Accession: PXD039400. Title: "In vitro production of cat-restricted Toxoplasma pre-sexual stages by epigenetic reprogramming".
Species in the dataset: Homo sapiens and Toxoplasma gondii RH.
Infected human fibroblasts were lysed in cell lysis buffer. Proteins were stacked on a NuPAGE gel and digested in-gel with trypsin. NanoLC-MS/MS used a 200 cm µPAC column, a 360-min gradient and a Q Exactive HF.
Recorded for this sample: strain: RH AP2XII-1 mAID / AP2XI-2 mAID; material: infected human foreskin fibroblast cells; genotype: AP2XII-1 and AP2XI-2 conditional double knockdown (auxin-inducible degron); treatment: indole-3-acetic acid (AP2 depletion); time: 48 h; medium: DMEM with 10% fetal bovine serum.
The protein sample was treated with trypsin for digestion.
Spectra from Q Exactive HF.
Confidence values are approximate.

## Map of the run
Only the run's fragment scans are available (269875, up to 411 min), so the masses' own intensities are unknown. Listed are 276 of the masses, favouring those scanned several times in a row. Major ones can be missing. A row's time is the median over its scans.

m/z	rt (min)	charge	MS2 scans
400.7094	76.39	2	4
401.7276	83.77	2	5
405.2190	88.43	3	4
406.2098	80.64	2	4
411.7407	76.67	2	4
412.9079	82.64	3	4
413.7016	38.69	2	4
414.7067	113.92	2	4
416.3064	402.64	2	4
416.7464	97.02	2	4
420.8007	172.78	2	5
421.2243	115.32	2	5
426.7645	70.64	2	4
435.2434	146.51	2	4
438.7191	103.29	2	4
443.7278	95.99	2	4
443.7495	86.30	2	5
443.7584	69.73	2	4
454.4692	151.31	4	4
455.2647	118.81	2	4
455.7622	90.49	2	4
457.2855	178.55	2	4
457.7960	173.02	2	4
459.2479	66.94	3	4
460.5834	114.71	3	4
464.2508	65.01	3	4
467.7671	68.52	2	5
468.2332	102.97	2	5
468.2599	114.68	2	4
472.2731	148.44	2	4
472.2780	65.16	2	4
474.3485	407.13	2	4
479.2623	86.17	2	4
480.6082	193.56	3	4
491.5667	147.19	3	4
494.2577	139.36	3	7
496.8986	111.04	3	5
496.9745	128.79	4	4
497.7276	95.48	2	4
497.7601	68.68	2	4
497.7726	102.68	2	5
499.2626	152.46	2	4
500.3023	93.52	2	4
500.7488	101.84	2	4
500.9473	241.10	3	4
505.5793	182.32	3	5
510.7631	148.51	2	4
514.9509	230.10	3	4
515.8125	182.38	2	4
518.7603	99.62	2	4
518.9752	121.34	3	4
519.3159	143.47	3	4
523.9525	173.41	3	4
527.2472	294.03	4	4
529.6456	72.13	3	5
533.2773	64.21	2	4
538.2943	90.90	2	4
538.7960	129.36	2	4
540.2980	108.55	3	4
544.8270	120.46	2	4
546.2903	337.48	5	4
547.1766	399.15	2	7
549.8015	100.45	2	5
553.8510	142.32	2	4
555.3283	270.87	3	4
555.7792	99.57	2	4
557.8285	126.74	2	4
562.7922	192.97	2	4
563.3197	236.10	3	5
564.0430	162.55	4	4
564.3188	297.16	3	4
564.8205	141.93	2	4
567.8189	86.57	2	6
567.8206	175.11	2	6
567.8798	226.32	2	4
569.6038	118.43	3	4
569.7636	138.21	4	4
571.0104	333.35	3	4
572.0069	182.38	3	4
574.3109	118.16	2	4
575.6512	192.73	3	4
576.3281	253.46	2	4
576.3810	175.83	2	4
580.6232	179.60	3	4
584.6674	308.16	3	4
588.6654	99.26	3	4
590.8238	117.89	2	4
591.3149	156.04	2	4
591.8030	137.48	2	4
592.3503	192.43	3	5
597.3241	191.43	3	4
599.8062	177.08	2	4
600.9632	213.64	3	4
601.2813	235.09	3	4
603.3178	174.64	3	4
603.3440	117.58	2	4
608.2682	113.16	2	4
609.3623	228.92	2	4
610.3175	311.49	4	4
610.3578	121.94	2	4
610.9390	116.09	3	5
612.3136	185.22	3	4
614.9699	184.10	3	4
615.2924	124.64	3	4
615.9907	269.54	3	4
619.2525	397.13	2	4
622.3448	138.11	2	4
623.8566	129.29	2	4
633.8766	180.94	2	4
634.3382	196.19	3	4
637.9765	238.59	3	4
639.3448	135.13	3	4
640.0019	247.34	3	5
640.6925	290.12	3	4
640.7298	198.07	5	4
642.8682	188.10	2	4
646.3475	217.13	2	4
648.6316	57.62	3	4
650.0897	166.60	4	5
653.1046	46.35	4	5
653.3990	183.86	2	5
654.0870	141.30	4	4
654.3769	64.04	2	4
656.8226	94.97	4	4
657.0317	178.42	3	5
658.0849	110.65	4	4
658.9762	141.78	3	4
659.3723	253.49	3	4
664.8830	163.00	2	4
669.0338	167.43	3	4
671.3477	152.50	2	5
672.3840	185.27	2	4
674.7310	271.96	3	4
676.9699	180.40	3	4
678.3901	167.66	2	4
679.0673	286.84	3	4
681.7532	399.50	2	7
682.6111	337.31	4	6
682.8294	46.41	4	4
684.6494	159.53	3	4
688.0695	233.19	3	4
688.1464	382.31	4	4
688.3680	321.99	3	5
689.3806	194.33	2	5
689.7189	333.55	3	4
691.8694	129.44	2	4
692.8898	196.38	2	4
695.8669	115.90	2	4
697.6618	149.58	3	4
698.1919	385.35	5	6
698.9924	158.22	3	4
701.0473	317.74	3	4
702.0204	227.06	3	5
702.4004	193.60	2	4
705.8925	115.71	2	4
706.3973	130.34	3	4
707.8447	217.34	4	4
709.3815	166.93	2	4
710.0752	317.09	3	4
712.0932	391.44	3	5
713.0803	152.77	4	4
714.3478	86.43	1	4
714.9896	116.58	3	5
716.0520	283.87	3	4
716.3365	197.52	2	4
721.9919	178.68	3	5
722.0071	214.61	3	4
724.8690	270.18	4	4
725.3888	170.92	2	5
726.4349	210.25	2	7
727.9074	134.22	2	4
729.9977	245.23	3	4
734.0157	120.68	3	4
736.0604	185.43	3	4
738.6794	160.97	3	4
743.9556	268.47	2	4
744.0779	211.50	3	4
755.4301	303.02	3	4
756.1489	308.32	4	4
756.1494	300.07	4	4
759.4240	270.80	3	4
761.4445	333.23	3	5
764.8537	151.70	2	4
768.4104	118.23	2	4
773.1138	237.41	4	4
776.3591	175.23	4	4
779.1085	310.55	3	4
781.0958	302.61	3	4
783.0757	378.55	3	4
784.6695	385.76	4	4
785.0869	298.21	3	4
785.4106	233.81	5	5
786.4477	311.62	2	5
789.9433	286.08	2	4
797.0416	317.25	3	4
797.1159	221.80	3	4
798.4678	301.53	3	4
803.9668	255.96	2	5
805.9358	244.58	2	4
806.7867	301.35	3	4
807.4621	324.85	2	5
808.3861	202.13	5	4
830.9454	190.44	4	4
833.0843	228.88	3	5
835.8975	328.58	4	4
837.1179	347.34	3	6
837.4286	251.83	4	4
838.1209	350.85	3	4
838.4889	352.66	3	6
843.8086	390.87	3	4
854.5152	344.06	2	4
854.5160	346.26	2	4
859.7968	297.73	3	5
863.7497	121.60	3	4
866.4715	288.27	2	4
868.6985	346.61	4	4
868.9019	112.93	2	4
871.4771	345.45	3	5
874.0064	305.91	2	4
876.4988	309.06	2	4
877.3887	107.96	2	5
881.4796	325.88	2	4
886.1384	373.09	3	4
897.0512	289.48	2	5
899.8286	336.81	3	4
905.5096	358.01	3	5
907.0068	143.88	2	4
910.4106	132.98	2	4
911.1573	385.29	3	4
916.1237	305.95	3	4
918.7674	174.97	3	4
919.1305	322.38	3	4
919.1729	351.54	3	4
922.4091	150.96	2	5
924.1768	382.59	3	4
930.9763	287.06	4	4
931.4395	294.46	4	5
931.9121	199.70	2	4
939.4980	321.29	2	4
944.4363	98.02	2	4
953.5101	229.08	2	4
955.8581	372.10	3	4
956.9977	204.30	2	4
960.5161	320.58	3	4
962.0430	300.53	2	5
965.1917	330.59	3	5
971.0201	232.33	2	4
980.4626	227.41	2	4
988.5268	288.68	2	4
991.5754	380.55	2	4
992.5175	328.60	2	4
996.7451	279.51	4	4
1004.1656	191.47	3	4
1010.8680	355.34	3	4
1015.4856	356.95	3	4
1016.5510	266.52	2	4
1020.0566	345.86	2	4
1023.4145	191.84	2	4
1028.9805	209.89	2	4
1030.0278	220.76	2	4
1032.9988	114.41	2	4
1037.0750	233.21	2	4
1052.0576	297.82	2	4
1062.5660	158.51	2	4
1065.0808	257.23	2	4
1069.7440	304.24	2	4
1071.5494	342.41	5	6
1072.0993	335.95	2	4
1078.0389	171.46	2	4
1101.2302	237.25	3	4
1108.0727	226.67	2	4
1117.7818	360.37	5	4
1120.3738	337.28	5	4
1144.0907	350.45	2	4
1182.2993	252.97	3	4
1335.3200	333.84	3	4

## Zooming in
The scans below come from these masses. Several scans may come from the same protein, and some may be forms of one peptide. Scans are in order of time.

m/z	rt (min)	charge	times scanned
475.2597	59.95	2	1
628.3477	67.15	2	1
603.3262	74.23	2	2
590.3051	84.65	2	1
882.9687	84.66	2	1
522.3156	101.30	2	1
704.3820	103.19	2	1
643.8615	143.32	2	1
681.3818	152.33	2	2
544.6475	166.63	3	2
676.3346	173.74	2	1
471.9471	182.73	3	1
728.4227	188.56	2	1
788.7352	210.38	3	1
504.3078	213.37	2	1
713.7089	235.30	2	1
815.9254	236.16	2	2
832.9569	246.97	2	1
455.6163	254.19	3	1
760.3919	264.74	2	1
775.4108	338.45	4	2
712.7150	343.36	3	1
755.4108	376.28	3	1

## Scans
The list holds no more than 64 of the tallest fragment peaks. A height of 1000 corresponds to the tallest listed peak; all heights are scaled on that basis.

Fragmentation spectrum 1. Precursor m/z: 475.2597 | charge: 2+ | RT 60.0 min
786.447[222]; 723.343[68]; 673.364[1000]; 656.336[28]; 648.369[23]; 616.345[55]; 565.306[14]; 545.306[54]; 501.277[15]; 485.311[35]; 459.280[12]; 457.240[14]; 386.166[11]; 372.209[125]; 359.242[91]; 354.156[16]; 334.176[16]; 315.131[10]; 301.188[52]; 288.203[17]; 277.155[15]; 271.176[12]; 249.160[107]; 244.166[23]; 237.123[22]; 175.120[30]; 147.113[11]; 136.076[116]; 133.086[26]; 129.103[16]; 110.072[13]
Best match: YLGAADALR (very high, 99%)
Interpreted peaks: 175.12 is y1; 288.20 is y2; 359.24 is y3; 545.31 is y5; 616.35 is y6; 673.36 is y7; 786.45 is y8; 277.16 is b2; 334.18 is b3; 271.18 is y2-NH3; 457.24 is y4-NH3; 656.34 is y7-NH3; 249.16 is a2; 315.13 is internal GAAD; 136.08 is immonium Y

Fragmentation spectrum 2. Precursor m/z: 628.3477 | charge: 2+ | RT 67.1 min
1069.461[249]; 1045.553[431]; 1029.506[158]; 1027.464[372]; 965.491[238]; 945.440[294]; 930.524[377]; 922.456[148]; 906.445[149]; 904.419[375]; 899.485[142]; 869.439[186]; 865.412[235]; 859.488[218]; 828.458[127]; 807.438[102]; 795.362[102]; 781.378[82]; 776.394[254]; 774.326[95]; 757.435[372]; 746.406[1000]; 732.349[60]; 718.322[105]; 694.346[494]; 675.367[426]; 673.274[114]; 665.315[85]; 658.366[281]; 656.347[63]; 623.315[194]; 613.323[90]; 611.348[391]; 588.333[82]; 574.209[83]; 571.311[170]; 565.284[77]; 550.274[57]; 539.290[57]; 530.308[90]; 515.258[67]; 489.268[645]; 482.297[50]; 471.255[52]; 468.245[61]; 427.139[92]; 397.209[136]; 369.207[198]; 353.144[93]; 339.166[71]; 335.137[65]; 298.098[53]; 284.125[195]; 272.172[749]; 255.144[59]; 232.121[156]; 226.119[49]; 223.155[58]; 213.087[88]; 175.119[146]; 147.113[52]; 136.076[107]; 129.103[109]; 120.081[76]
Best match: LPDAIASVPSASK (very high, 99%)
Interpreted peaks: 147.11 is y1; 489.27 is y5; 588.33 is y6; 675.37 is y7; 746.41 is y8; 859.49 is y9; 930.52 is y10; 1045.55 is y11; 397.21 is b4; 129.10 is y1-H2O; 471.26 is y5-H2O; 571.31 is y6-NH3; 284.13 is internal PDA; 468.25 is internal PDAIA

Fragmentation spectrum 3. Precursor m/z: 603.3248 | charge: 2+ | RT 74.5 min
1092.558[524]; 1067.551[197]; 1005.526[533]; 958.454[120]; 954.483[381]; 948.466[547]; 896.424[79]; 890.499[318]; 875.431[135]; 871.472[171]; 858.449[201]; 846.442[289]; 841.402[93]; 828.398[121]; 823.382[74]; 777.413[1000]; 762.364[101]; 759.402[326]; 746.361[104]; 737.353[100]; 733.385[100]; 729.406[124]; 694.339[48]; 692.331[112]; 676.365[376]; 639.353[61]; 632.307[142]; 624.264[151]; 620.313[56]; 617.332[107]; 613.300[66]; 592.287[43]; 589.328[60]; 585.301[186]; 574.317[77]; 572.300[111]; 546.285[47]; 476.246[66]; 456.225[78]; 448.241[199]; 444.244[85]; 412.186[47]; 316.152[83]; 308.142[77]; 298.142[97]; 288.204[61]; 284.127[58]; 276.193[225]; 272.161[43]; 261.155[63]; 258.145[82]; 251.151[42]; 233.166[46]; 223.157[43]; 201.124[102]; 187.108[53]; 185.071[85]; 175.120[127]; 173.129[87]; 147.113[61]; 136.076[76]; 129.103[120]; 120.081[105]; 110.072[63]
Best match: LSDITSLTEAR (very high, 99%)
Interpreted peaks: 175.12 is y1; 476.25 is y4; 589.33 is y5; 676.37 is y6; 777.41 is y7; 890.50 is y8; 1005.53 is y9; 1092.56 is y10; 201.12 is b2; 316.15 is b3; 572.30 is y5-NH3; 759.40 is y7-H2O; 298.14 is b3-H2O; 173.13 is a2

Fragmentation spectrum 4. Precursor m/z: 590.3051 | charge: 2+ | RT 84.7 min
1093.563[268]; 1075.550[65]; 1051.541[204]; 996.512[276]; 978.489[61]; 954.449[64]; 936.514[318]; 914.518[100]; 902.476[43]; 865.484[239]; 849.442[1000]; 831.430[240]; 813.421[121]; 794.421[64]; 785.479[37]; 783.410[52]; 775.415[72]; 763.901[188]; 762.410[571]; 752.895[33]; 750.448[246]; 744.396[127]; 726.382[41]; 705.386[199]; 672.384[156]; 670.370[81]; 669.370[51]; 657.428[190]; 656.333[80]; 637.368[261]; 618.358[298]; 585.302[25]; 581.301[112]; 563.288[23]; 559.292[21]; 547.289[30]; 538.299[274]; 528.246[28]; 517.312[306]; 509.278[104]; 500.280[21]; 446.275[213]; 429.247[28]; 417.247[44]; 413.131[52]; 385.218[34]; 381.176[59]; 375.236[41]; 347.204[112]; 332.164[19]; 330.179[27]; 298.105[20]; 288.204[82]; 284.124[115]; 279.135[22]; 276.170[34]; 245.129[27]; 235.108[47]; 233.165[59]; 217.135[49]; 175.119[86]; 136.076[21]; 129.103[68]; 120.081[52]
Best match: QDADLVYSLR (very high, 99%)
Interpreted peaks: 175.12 is y1; 288.20 is y2; 375.24 is y3; 538.30 is y4; 637.37 is y5; 750.45 is y6; 865.48 is y7; 936.51 is y8; 1051.54 is y9; 298.11 is b3-NH3; 413.13 is b4-NH3; 581.30 is p-H2O(2+); 136.08 is immonium Y
Likely interfering peptide: LFKPGEPFSGSTAVATR [z=3] - 276.17 is y2; 347.20 is y3; 446.28 is y4; 517.31 is y5; 618.36 is y6; 705.39 is y7; 762.41 is y8; 849.44 is y9; 996.51 is y10; 1093.56 is y11

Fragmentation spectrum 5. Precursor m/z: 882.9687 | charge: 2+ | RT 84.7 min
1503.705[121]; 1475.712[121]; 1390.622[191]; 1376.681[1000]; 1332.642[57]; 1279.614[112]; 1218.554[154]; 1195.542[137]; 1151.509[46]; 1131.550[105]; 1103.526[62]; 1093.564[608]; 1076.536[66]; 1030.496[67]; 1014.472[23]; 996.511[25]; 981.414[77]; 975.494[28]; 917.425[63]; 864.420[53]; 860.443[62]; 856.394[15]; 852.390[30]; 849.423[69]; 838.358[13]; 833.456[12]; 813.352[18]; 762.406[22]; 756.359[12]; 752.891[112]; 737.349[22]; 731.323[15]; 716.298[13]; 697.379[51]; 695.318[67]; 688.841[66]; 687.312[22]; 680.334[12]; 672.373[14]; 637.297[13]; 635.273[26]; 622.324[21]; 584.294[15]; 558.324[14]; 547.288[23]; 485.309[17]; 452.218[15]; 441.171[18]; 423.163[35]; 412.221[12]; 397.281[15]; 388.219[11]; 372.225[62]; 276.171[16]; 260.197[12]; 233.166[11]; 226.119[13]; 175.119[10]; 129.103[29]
Best match: LFKPGEPFSGSTAVATR (very high, 99%)
Interpreted peaks: 175.12 is y1; 276.17 is y2; 762.41 is y8; 996.51 is y10; 1093.56 is y11; 547.29 is y11(2+); 1279.61 is y13; 1376.68 is y14; 688.84 is y14(2+); 752.89 is y15(2+); 672.37 is b6; 1076.54 is y11-NH3; 680.33 is y14-NH3(2+); 372.23 is b3-NH3; 233.17 is a2; 412.22 is internal KPGE
Likely interfering peptide: RGPC(+57.02)IIYNEDNGIIK [z=2] - 260.20 is y2; 584.29 is b5; 697.38 is b6; 860.44 is b7; 1103.53 is b9; 1218.55 is b10

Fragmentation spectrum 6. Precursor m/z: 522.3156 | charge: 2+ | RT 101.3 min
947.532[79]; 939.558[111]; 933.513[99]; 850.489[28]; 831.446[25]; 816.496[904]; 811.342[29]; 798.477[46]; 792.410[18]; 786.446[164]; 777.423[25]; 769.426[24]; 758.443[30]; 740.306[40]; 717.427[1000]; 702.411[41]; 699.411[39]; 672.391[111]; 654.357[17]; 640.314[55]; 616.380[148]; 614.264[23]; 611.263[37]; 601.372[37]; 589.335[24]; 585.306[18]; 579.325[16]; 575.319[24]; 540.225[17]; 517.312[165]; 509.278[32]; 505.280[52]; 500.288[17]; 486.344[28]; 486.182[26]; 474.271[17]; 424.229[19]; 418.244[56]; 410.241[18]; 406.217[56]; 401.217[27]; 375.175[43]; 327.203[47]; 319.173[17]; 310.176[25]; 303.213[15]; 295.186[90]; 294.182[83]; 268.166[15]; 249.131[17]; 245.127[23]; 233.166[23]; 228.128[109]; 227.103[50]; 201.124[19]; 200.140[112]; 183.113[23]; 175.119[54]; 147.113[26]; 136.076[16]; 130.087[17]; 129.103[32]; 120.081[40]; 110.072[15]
Best match: NLVTVVVGSR (very high, 99%)
Interpreted peaks: 175.12 is y1; 319.17 is y3; 418.24 is y4; 517.31 is y5; 616.38 is y6; 717.43 is y7; 816.50 is y8; 327.20 is b3; 245.13 is y2-NH3; 401.22 is y4-NH3; 500.29 is y5-NH3; 699.41 is y7-H2O; 310.18 is b3-NH3; 410.24 is b4-H2O; 200.14 is a2; 183.11 is internal VT-H2O; 201.12 is internal VT

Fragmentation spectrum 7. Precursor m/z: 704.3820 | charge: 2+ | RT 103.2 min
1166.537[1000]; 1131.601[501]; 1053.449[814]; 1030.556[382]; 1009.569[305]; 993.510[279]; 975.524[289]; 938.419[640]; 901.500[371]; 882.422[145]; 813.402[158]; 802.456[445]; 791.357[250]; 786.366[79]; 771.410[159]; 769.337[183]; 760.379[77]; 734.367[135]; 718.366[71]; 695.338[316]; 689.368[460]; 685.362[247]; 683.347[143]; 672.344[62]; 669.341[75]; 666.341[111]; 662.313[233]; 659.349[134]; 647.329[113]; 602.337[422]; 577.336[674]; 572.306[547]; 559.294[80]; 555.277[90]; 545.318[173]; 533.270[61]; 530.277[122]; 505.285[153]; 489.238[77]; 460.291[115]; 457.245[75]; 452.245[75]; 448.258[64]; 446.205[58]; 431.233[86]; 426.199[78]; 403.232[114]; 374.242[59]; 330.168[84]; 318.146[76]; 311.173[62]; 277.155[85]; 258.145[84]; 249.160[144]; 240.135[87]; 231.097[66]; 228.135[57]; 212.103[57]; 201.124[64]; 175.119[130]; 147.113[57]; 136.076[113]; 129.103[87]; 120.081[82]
Best match: LYTEVISPMVQK (very high, 99%)
Interpreted peaks: 147.11 is y1; 374.24 is y3; 505.29 is y4; 602.34 is y5; 689.37 is y6; 802.46 is y7; 901.50 is y8; 1030.56 is y9; 1131.60 is y10; 277.16 is b2; 129.10 is y1-H2O; 258.15 is y2-NH3; 672.34 is y6-NH3; 489.24 is b4-H2O; 249.16 is a2; 330.17 is internal TEV; 136.08 is immonium Y

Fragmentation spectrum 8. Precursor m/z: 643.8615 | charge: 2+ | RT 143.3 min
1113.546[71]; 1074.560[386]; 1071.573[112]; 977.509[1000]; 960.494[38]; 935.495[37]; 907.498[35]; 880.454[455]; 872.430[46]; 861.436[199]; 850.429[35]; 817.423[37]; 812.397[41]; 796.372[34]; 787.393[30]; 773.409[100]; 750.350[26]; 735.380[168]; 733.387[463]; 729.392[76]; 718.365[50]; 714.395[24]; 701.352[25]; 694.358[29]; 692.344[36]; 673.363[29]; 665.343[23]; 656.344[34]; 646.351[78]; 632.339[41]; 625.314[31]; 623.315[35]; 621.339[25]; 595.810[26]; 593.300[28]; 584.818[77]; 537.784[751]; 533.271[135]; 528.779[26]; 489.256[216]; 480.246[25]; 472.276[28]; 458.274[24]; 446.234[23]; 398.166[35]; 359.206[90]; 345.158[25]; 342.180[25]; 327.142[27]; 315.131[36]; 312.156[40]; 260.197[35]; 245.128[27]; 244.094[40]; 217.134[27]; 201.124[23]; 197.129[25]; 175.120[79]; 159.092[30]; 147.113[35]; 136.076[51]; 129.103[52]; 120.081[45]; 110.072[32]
Best match: LVPPFSLSAAER (very high, 99%)
Interpreted peaks: 175.12 is y1; 446.23 is y4; 533.27 is y5; 646.35 is y6; 733.39 is y7; 880.45 is y8; 977.51 is y9; 489.26 is y9(2+); 1074.56 is y10; 537.78 is y10(2+); 528.78 is y10-H2O(2+); 197.13 is internal VP; 201.12 is internal SL; 217.13 is internal PF-CO; 245.13 is internal PF; 342.18 is internal PPF; 120.08 is immonium F

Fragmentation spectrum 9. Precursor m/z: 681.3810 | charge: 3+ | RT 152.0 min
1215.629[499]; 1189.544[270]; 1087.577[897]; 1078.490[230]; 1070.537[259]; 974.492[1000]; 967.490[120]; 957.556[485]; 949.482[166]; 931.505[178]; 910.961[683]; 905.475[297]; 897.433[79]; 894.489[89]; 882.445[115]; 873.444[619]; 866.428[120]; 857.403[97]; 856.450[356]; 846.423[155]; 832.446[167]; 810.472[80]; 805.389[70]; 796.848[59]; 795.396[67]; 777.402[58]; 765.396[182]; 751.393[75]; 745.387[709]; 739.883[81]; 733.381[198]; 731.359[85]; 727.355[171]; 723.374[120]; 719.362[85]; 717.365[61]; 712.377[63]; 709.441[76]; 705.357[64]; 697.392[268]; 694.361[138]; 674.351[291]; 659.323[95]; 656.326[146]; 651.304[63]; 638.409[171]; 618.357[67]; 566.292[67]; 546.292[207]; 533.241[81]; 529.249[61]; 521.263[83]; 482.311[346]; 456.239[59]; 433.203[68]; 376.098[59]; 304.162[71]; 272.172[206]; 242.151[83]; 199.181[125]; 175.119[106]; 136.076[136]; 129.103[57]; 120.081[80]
Best match: no confident match

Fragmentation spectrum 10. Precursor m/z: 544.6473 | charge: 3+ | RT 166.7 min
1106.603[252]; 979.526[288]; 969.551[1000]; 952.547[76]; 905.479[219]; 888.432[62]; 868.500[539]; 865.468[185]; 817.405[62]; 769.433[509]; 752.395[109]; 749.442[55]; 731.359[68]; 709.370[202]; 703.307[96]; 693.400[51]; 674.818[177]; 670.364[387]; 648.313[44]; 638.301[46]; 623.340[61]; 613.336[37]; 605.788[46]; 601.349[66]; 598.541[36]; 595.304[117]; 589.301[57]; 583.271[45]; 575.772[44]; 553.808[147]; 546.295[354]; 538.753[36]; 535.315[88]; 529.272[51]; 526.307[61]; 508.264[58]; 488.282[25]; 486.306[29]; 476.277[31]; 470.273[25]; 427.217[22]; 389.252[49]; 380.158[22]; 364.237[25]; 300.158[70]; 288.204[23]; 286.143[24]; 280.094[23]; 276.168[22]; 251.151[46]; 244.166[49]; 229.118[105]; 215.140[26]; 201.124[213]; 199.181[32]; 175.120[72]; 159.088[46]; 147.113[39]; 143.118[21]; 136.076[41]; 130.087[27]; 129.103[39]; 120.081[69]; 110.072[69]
Best match: DLALLHTVVGSHLTR (very high, 99%)
Interpreted peaks: 175.12 is y1; 276.17 is y2; 389.25 is y3; 526.31 is y4; 613.34 is y5; 670.36 is y6; 769.43 is y7; 868.50 is y8; 969.55 is y9; 229.12 is b2; 300.16 is b3; 553.81 is b11(2+); 752.40 is y7-NH3; 476.28 is y9-H2O(2+); 601.35 is y11-H2O(2+); 693.40 is y13-H2O(2+); 201.12 is a2; 215.14 is internal LT; 251.15 is internal LH; 364.24 is internal LLH; 110.07 is immonium H

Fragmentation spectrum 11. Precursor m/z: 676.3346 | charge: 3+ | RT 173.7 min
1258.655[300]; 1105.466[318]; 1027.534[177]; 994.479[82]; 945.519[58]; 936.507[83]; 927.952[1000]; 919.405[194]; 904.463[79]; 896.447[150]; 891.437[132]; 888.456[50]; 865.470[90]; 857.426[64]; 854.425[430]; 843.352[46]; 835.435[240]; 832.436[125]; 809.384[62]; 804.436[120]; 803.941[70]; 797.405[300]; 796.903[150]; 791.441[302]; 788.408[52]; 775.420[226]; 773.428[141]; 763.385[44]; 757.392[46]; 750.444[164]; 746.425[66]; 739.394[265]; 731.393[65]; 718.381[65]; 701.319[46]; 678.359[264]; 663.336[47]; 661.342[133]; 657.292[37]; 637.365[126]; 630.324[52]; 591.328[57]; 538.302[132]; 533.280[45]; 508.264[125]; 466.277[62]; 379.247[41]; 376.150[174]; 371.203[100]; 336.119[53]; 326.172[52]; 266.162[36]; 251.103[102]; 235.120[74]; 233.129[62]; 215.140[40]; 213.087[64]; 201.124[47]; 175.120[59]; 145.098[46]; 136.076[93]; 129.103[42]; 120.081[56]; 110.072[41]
Relative to scan 4, the neutral mass is about 847.39 Da heavier. Recurring here: that scan's y1, y4, y5, y6, y7 and y8.
Best match: TAFDDAARQDADLVYSLR (very high, 99%)
Interpreted peaks: 175.12 is y1; 538.30 is y4; 637.37 is y5; 750.44 is y6; 865.47 is y7; 936.51 is y8; 739.39 is y13(2+); 796.90 is y14(2+); 854.43 is y15(2+); 927.95 is y16(2+); 145.10 is a2; 120.08 is immonium F; 136.08 is immonium Y

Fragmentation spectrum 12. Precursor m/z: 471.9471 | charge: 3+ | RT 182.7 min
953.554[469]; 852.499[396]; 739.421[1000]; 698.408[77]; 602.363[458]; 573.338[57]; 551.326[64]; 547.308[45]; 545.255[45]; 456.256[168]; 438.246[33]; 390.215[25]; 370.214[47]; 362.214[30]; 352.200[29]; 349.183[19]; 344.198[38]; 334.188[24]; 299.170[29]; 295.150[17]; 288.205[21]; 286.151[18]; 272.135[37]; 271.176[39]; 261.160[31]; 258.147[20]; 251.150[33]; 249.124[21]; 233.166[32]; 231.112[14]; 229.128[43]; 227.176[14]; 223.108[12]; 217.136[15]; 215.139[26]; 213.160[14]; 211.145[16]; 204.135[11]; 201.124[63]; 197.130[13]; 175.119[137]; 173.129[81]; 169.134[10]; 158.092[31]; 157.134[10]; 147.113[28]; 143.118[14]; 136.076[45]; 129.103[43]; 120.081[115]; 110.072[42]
Best match: LSLFTLHQLSVR (very high, 99%)
Interpreted peaks: 175.12 is y1; 602.36 is y5; 739.42 is y6; 370.21 is y6(2+); 852.50 is y7; 953.55 is y8; 201.12 is b2; 158.09 is y1-NH3; 173.13 is a2; 197.13 is internal TL-H2O; 215.14 is internal TL; 231.11 is internal FT-H2O; 233.17 is internal LF-CO; 249.12 is internal FT; 251.15 is internal LH; 261.16 is internal LF; 334.19 is internal TLH-H2O; 352.20 is internal TLH; 110.07 is immonium H; 120.08 is immonium F

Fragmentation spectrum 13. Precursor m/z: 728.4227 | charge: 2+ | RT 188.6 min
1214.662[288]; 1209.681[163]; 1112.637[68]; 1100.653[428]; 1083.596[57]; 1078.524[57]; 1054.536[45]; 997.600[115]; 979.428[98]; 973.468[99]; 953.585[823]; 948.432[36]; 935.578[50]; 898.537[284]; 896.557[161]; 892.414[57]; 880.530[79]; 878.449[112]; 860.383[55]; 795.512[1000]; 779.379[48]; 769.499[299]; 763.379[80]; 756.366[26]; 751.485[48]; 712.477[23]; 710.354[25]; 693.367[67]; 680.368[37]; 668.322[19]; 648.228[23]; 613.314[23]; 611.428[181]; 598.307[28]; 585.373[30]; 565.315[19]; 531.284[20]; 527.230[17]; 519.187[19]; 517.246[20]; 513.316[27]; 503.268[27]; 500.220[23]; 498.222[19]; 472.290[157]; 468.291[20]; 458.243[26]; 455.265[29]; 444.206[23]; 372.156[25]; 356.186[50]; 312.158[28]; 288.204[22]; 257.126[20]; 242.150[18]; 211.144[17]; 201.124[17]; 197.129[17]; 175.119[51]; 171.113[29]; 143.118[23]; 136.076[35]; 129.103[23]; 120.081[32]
Best match: VAANFGTPLLPSLR (very high, 99%)
Interpreted peaks: 175.12 is y1; 288.20 is y2; 472.29 is y4; 585.37 is y5; 795.51 is y7; 896.56 is y8; 953.59 is y9; 1100.65 is y10; 171.11 is b2; 242.15 is b3; 503.27 is b5; 455.27 is y4-NH3; 935.58 is y9-H2O; 468.29 is y9-H2O(2+); 143.12 is a2; 201.12 is internal SL; 211.14 is internal PL; 257.13 is internal AAN; 120.08 is immonium F

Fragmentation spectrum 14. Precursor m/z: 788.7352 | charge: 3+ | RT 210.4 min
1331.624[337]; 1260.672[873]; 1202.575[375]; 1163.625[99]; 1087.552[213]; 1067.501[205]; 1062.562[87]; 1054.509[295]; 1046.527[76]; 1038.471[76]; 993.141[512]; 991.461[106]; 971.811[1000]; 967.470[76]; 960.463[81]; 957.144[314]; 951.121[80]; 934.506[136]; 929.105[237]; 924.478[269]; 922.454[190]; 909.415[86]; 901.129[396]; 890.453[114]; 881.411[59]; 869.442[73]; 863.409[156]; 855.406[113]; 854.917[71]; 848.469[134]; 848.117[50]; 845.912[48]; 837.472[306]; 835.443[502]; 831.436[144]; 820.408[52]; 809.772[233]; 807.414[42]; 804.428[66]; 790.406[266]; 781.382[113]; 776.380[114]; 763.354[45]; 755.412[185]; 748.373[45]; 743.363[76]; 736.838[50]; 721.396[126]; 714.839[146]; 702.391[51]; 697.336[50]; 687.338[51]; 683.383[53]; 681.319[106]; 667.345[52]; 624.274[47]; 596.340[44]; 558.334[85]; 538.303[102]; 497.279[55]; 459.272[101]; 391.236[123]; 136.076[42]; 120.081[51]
Best match: DEGTVGEGFVIPTQVNYVGLGGR (high, 90%)
Interpreted peaks: 459.27 is y5; 558.33 is y6; 721.40 is y7; 835.44 is y8; 934.51 is y9; 1062.56 is y10; 1163.63 is y11; 1260.67 is y12; 120.08 is immonium F; 136.08 is immonium Y
Likely interfering peptide: FPEDYSGIEFPFK [z=2] - 391.24 is y3; 538.30 is y4; 667.35 is y5; 924.48 is y8; 1087.55 is y9; 1202.58 is y10

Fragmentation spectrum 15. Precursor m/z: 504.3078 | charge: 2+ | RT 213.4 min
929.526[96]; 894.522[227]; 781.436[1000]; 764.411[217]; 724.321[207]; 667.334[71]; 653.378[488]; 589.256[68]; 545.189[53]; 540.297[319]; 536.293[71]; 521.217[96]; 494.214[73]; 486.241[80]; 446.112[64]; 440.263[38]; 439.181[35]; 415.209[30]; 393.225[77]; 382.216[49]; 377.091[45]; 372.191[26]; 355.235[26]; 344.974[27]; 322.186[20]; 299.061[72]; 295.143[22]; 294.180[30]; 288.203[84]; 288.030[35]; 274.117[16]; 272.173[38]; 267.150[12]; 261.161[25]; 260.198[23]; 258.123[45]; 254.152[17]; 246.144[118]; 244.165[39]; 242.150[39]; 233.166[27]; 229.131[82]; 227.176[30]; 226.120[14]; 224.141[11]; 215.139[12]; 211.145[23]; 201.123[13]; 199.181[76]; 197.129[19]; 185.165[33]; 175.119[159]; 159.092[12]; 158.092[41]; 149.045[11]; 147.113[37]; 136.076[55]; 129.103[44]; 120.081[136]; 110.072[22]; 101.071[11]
Best match: LLQLFFAR (very high, 99%)
Interpreted peaks: 175.12 is y1; 393.23 is y3; 540.30 is y4; 653.38 is y5; 781.44 is y6; 894.52 is y7; 227.18 is b2; 355.24 is b3; 158.09 is y1-NH3; 229.13 is y2-NH3; 764.41 is y6-NH3; 199.18 is a2; 233.17 is internal LF-CO; 242.15 is internal LQ; 261.16 is internal LF; 267.15 is internal FF-CO; 295.14 is internal FF; 101.07 is immonium Q; 120.08 is immonium F

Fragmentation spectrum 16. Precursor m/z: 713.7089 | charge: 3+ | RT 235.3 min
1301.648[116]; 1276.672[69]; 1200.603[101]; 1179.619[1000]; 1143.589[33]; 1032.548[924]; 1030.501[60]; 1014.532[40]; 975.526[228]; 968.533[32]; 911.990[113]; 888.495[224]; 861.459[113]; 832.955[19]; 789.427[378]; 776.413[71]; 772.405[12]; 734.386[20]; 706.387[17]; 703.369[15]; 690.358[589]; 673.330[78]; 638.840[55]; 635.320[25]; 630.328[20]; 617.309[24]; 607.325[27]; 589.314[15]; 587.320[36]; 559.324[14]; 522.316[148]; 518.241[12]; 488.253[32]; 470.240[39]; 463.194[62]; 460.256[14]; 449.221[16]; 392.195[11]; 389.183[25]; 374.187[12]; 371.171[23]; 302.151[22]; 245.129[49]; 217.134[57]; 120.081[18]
Best match: SDLTGIFLFTSYRDPHLR at M+1 (high, 90%)
Interpreted peaks: 522.32 is y4; 776.41 is y12(2+); 832.96 is y13(2+); 861.46 is y14(2+); 911.99 is y15(2+); 968.53 is y16(2+); 120.08 is immonium F

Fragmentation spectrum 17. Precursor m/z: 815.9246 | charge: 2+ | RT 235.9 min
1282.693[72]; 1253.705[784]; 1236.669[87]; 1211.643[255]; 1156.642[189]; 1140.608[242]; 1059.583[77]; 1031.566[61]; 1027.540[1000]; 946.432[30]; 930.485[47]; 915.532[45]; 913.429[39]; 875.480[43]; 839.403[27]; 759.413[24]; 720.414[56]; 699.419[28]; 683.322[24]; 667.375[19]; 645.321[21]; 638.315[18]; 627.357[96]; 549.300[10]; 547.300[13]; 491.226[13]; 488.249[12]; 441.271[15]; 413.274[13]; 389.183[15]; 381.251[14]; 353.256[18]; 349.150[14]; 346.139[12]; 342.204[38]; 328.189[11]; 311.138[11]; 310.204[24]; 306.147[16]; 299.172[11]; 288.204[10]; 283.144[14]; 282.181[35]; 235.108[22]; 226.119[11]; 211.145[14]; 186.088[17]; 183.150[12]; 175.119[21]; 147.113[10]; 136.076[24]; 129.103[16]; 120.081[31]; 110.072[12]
Best match: GQYAALPQYFFLGR (very high, 99%)
Interpreted peaks: 175.12 is y1; 930.49 is y7; 1027.54 is y8; 1282.69 is y11; 186.09 is b2; 349.15 is b3; 491.23 is b5; 183.15 is internal LP-CO; 211.15 is internal LP; 226.12 is internal PQ; 235.11 is internal YA; 282.18 is internal ALP; 283.14 is internal YF-CO; 306.15 is internal YAA; 311.14 is internal YF; 389.18 is internal PQY; 683.32 is internal PQYFF; 120.08 is immonium F; 136.08 is immonium Y

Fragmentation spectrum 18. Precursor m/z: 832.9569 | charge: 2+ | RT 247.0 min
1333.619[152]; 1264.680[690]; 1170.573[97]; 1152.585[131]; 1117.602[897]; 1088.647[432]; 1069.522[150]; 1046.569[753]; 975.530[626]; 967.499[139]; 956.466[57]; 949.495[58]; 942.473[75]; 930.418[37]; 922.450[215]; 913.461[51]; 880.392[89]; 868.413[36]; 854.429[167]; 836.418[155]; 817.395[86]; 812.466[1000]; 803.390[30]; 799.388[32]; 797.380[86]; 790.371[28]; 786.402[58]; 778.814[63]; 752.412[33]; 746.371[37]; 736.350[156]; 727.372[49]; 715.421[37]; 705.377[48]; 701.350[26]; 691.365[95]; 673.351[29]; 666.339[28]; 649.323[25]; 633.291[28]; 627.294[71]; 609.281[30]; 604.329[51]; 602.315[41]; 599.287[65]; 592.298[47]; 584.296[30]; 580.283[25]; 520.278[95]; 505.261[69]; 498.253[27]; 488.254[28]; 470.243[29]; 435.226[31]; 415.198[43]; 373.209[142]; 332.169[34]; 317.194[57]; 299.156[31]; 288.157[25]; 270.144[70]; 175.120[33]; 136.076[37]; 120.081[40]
Best match: LSSLFAAYPGILDAAR (very high, 99%)
Interpreted peaks: 175.12 is y1; 317.19 is y3; 812.47 is y8; 975.53 is y9; 1046.57 is y10; 1117.60 is y11; 1264.68 is y12; 288.16 is b3; 415.20 is y4-NH3; 270.14 is b3-H2O; 435.23 is internal SSLF; 120.08 is immonium F; 136.08 is immonium Y
Likely interfering peptide: SVTSQVETVAAQVSEEPSPAYTFSVSEFPEK [z=4] - 373.21 is y3; 520.28 is y4; 602.32 is b6; 649.32 is y5; 736.35 is y6; 922.45 is y8; 1069.52 is y9; 1170.57 is y10

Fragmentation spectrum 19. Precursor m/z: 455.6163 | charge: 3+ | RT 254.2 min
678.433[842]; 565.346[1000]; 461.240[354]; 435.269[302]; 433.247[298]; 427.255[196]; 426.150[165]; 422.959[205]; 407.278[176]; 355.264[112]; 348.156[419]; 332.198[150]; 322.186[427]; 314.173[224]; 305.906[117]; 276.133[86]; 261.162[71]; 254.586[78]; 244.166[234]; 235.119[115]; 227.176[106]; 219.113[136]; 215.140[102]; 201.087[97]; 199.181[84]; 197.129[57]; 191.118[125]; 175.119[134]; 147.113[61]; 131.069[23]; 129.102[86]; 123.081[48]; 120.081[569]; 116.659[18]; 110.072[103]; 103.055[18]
Best match: FAEILLLALHPK (very high, 99%)
Interpreted peaks: 147.11 is y1; 244.17 is y2; 191.12 is y3(2+); 565.35 is y5; 678.43 is y6; 219.11 is b2; 348.16 is b3; 461.24 is b4; 129.10 is y1-H2O; 433.25 is a4; 199.18 is internal IL-CO; 201.09 is internal AE; 227.18 is internal IL; 235.12 is internal HP; 314.17 is internal AEI; 322.19 is internal ALH; 427.26 is internal AEIL; 435.27 is internal LALH; 110.07 is immonium H; 120.08 is immonium F

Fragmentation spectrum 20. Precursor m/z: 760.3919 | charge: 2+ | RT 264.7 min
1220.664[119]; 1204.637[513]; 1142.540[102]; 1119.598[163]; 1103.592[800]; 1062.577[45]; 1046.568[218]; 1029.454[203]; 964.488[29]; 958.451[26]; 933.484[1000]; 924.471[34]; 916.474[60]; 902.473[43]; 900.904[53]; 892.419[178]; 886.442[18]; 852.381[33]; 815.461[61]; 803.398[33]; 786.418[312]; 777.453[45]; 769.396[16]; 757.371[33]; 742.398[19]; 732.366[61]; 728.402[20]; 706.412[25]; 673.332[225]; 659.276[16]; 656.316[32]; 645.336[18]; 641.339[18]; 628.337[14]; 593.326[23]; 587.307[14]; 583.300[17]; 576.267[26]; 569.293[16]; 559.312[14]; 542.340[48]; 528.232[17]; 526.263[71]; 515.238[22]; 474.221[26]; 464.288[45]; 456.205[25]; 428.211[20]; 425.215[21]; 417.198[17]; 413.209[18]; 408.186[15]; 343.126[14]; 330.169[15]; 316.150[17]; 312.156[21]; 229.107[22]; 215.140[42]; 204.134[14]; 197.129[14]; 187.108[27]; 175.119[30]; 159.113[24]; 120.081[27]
Best match: SDLTGIFLFTSYR (very high, 99%)
Interpreted peaks: 175.12 is y1; 425.22 is y3; 526.26 is y4; 673.33 is y5; 786.42 is y6; 933.48 is y7; 1046.57 is y8; 1103.59 is y9; 1204.64 is y10; 316.15 is b3; 417.20 is b4; 474.22 is b5; 587.31 is b6; 408.19 is y3-NH3; 769.40 is y6-NH3; 456.21 is b5-H2O; 569.29 is b6-H2O; 559.31 is a6; 197.13 is internal LT-H2O; 215.14 is internal LT; 312.16 is internal DLT-H2O; 330.17 is internal DLT; 120.08 is immonium F

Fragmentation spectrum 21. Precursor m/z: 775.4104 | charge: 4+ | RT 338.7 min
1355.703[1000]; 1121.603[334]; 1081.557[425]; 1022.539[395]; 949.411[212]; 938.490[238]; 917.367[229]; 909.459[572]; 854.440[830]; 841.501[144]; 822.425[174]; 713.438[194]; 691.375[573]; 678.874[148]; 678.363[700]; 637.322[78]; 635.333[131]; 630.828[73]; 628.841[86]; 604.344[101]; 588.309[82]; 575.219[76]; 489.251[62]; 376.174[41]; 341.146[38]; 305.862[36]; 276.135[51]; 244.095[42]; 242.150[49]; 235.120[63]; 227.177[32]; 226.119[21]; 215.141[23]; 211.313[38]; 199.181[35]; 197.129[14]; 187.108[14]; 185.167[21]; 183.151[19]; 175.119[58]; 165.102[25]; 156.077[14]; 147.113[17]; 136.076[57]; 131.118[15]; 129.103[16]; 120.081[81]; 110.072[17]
Best match: FQPSM(+15.99)QDVQDVLLLIPHVLSPHANVER (high, 90%)
Interpreted peaks: 175.12 is y1; 588.31 is y5; 822.43 is y7; 909.46 is y8; 1022.54 is y9; 1121.60 is y10; 1355.70 is y12; 678.36 is y12(2+); 276.14 is b2; 949.41 is b8; 199.18 is internal LL-CO; 226.12 is internal QP; 227.18 is internal LL; 235.12 is internal PH; 244.10 is internal QD; 110.07 is immonium H; 120.08 is immonium F

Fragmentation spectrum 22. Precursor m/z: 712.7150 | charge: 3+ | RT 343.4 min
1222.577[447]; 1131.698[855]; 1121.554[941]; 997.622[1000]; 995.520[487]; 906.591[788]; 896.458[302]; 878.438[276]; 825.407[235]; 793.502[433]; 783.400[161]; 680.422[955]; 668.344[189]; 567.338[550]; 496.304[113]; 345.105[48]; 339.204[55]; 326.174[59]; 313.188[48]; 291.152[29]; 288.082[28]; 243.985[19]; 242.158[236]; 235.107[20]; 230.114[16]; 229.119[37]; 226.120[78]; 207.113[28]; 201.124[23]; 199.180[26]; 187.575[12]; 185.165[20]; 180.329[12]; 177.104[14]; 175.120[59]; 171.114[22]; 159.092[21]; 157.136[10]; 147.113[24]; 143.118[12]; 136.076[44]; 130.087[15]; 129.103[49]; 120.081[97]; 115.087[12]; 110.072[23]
Best match: FGN(+0.98)GDVIWDPQLILAALHR (high, 90%)
Interpreted peaks: 175.12 is y1; 496.30 is y4; 567.34 is y5; 680.42 is y6; 793.50 is y7; 906.59 is y8; 1131.70 is y10; 177.10 is a2; 226.12 is internal PQ; 288.08 is internal N(+0.98)GD; 339.20 is internal PQL; 345.11 is internal GN(+0.98)GD; 110.07 is immonium H; 120.08 is immonium F; 159.09 is immonium W

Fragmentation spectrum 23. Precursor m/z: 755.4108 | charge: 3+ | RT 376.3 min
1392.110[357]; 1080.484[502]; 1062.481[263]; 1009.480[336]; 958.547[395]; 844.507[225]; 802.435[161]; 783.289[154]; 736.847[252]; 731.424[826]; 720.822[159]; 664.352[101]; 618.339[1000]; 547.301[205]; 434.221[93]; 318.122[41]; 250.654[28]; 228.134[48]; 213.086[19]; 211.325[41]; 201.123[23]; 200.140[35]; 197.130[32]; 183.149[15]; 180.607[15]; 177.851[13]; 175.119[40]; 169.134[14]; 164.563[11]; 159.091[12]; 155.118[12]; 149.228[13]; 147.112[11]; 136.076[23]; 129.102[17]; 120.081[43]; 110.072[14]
Best match: EGDEGTGHLLALLNLIALVC(+57.02)R (high, 90%)
Interpreted peaks: 175.12 is y1; 434.22 is y3; 547.30 is y4; 618.34 is y5; 731.42 is y6; 844.51 is y7; 958.55 is y8; 783.29 is b8; 318.12 is y2-NH3; 1062.48 is b11-H2O; 200.14 is internal LN-CO; 228.13 is internal LN; 110.07 is immonium H

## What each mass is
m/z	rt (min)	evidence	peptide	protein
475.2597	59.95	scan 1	YLGAADALR	Peptidase M16 inactive domain-containing protein (A0A7J6K1V2)
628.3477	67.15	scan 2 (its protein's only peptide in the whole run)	LPDAIASVPSASK	Putative rRNA-processing protein FCF1 (B9PV62) (rests on one peptide)
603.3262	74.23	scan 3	LSDITSLTEAR	Uncharacterized protein (A0A0F7UZD5)
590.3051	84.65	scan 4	QDADLVYSLR	Peptidase M16 inactive domain-containing protein (A0A7J6K1V2)
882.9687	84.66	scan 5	LFKPGEPFSGSTAVATR	Peptidase M16 inactive domain-containing protein (A0A7J6K1V2)
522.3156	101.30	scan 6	NLVTVVVGSR	Peptidase M16 inactive domain-containing protein (A0A7J6K1V2)
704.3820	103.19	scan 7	LYTEVISPMVQK	Uncharacterized protein (A0A0F7UZD5)
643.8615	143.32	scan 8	LVPPFSLSAAER	Uncharacterized protein (A0A0F7UZD5)
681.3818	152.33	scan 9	not assigned	-
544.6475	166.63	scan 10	DLALLHTVVGSHLTR	Uncharacterized protein (A0A0F7UZD5)
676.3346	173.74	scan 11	TAFDDAARQDADLVYSLR	Peptidase M16 inactive domain-containing protein (A0A7J6K1V2)
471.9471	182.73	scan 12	LSLFTLHQLSVR	Uncharacterized protein (A0A0F7UZD5)
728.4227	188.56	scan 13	VAANFGTPLLPSLR	Uncharacterized protein (A0A0F7UZD5)
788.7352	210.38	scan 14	DEGTVGEGFVIPTQVNYVGLGGR	Peptidase M16 inactive domain-containing protein (A0A7J6K1V2)
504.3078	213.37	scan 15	LLQLFFAR	Uncharacterized protein (A0A0F7UZD5)
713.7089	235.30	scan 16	SDLTGIFLFTSYRDPHLR at M+1	Peptidase M16 inactive domain-containing protein (A0A7J6K1V2)
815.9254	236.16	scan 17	GQYAALPQYFFLGR	Uncharacterized protein (A0A0F7UZD5)
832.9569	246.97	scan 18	LSSLFAAYPGILDAAR	Uncharacterized protein (A0A0F7UZD5)
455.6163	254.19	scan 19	FAEILLLALHPK	Uncharacterized protein (A0A0F7UZD5)
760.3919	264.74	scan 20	SDLTGIFLFTSYR	Peptidase M16 inactive domain-containing protein (A0A7J6K1V2)
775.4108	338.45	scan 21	FQPSM(+15.99)QDVQDVLLLIPHVLSPHANVER	Uncharacterized protein (A0A0F7UZD5)
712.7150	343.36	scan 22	FGN(+0.98)GDVIWDPQLILAALHR	Uncharacterized protein (A0A0F7UZD5)
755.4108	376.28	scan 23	EGDEGTGHLLALLNLIALVC(+57.02)R	Uncharacterized protein (A0A0F7UZD5)

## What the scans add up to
- Scans 1, 4, 5, 6, 11, 14, 16 and 20: 8 peptides of Peptidase M16 inactive domain-containing protein (TGRH88_047260, A0A7J6K1V2, Toxoplasma gondii). These scans cover residues 1503-1542, 1566-1583, 1589-1597 and 1704-1731 of its 1742 residues.
- Scans 3, 7, 8, 10, 12, 13, 15, 17, 18, 19, 21, 22 and 23: 13 peptides of Uncharacterized protein (BN1205_016390, A0A0F7UZD5, Toxoplasma gondii). These scans cover residues 105-116, 309-327, 489-523, 617-628, 695-706, 970-990, 1179-1192, 1210-1223, 1683-1697, 2186-2197, 2202-2217 and 2439-2449 of its 4674 residues.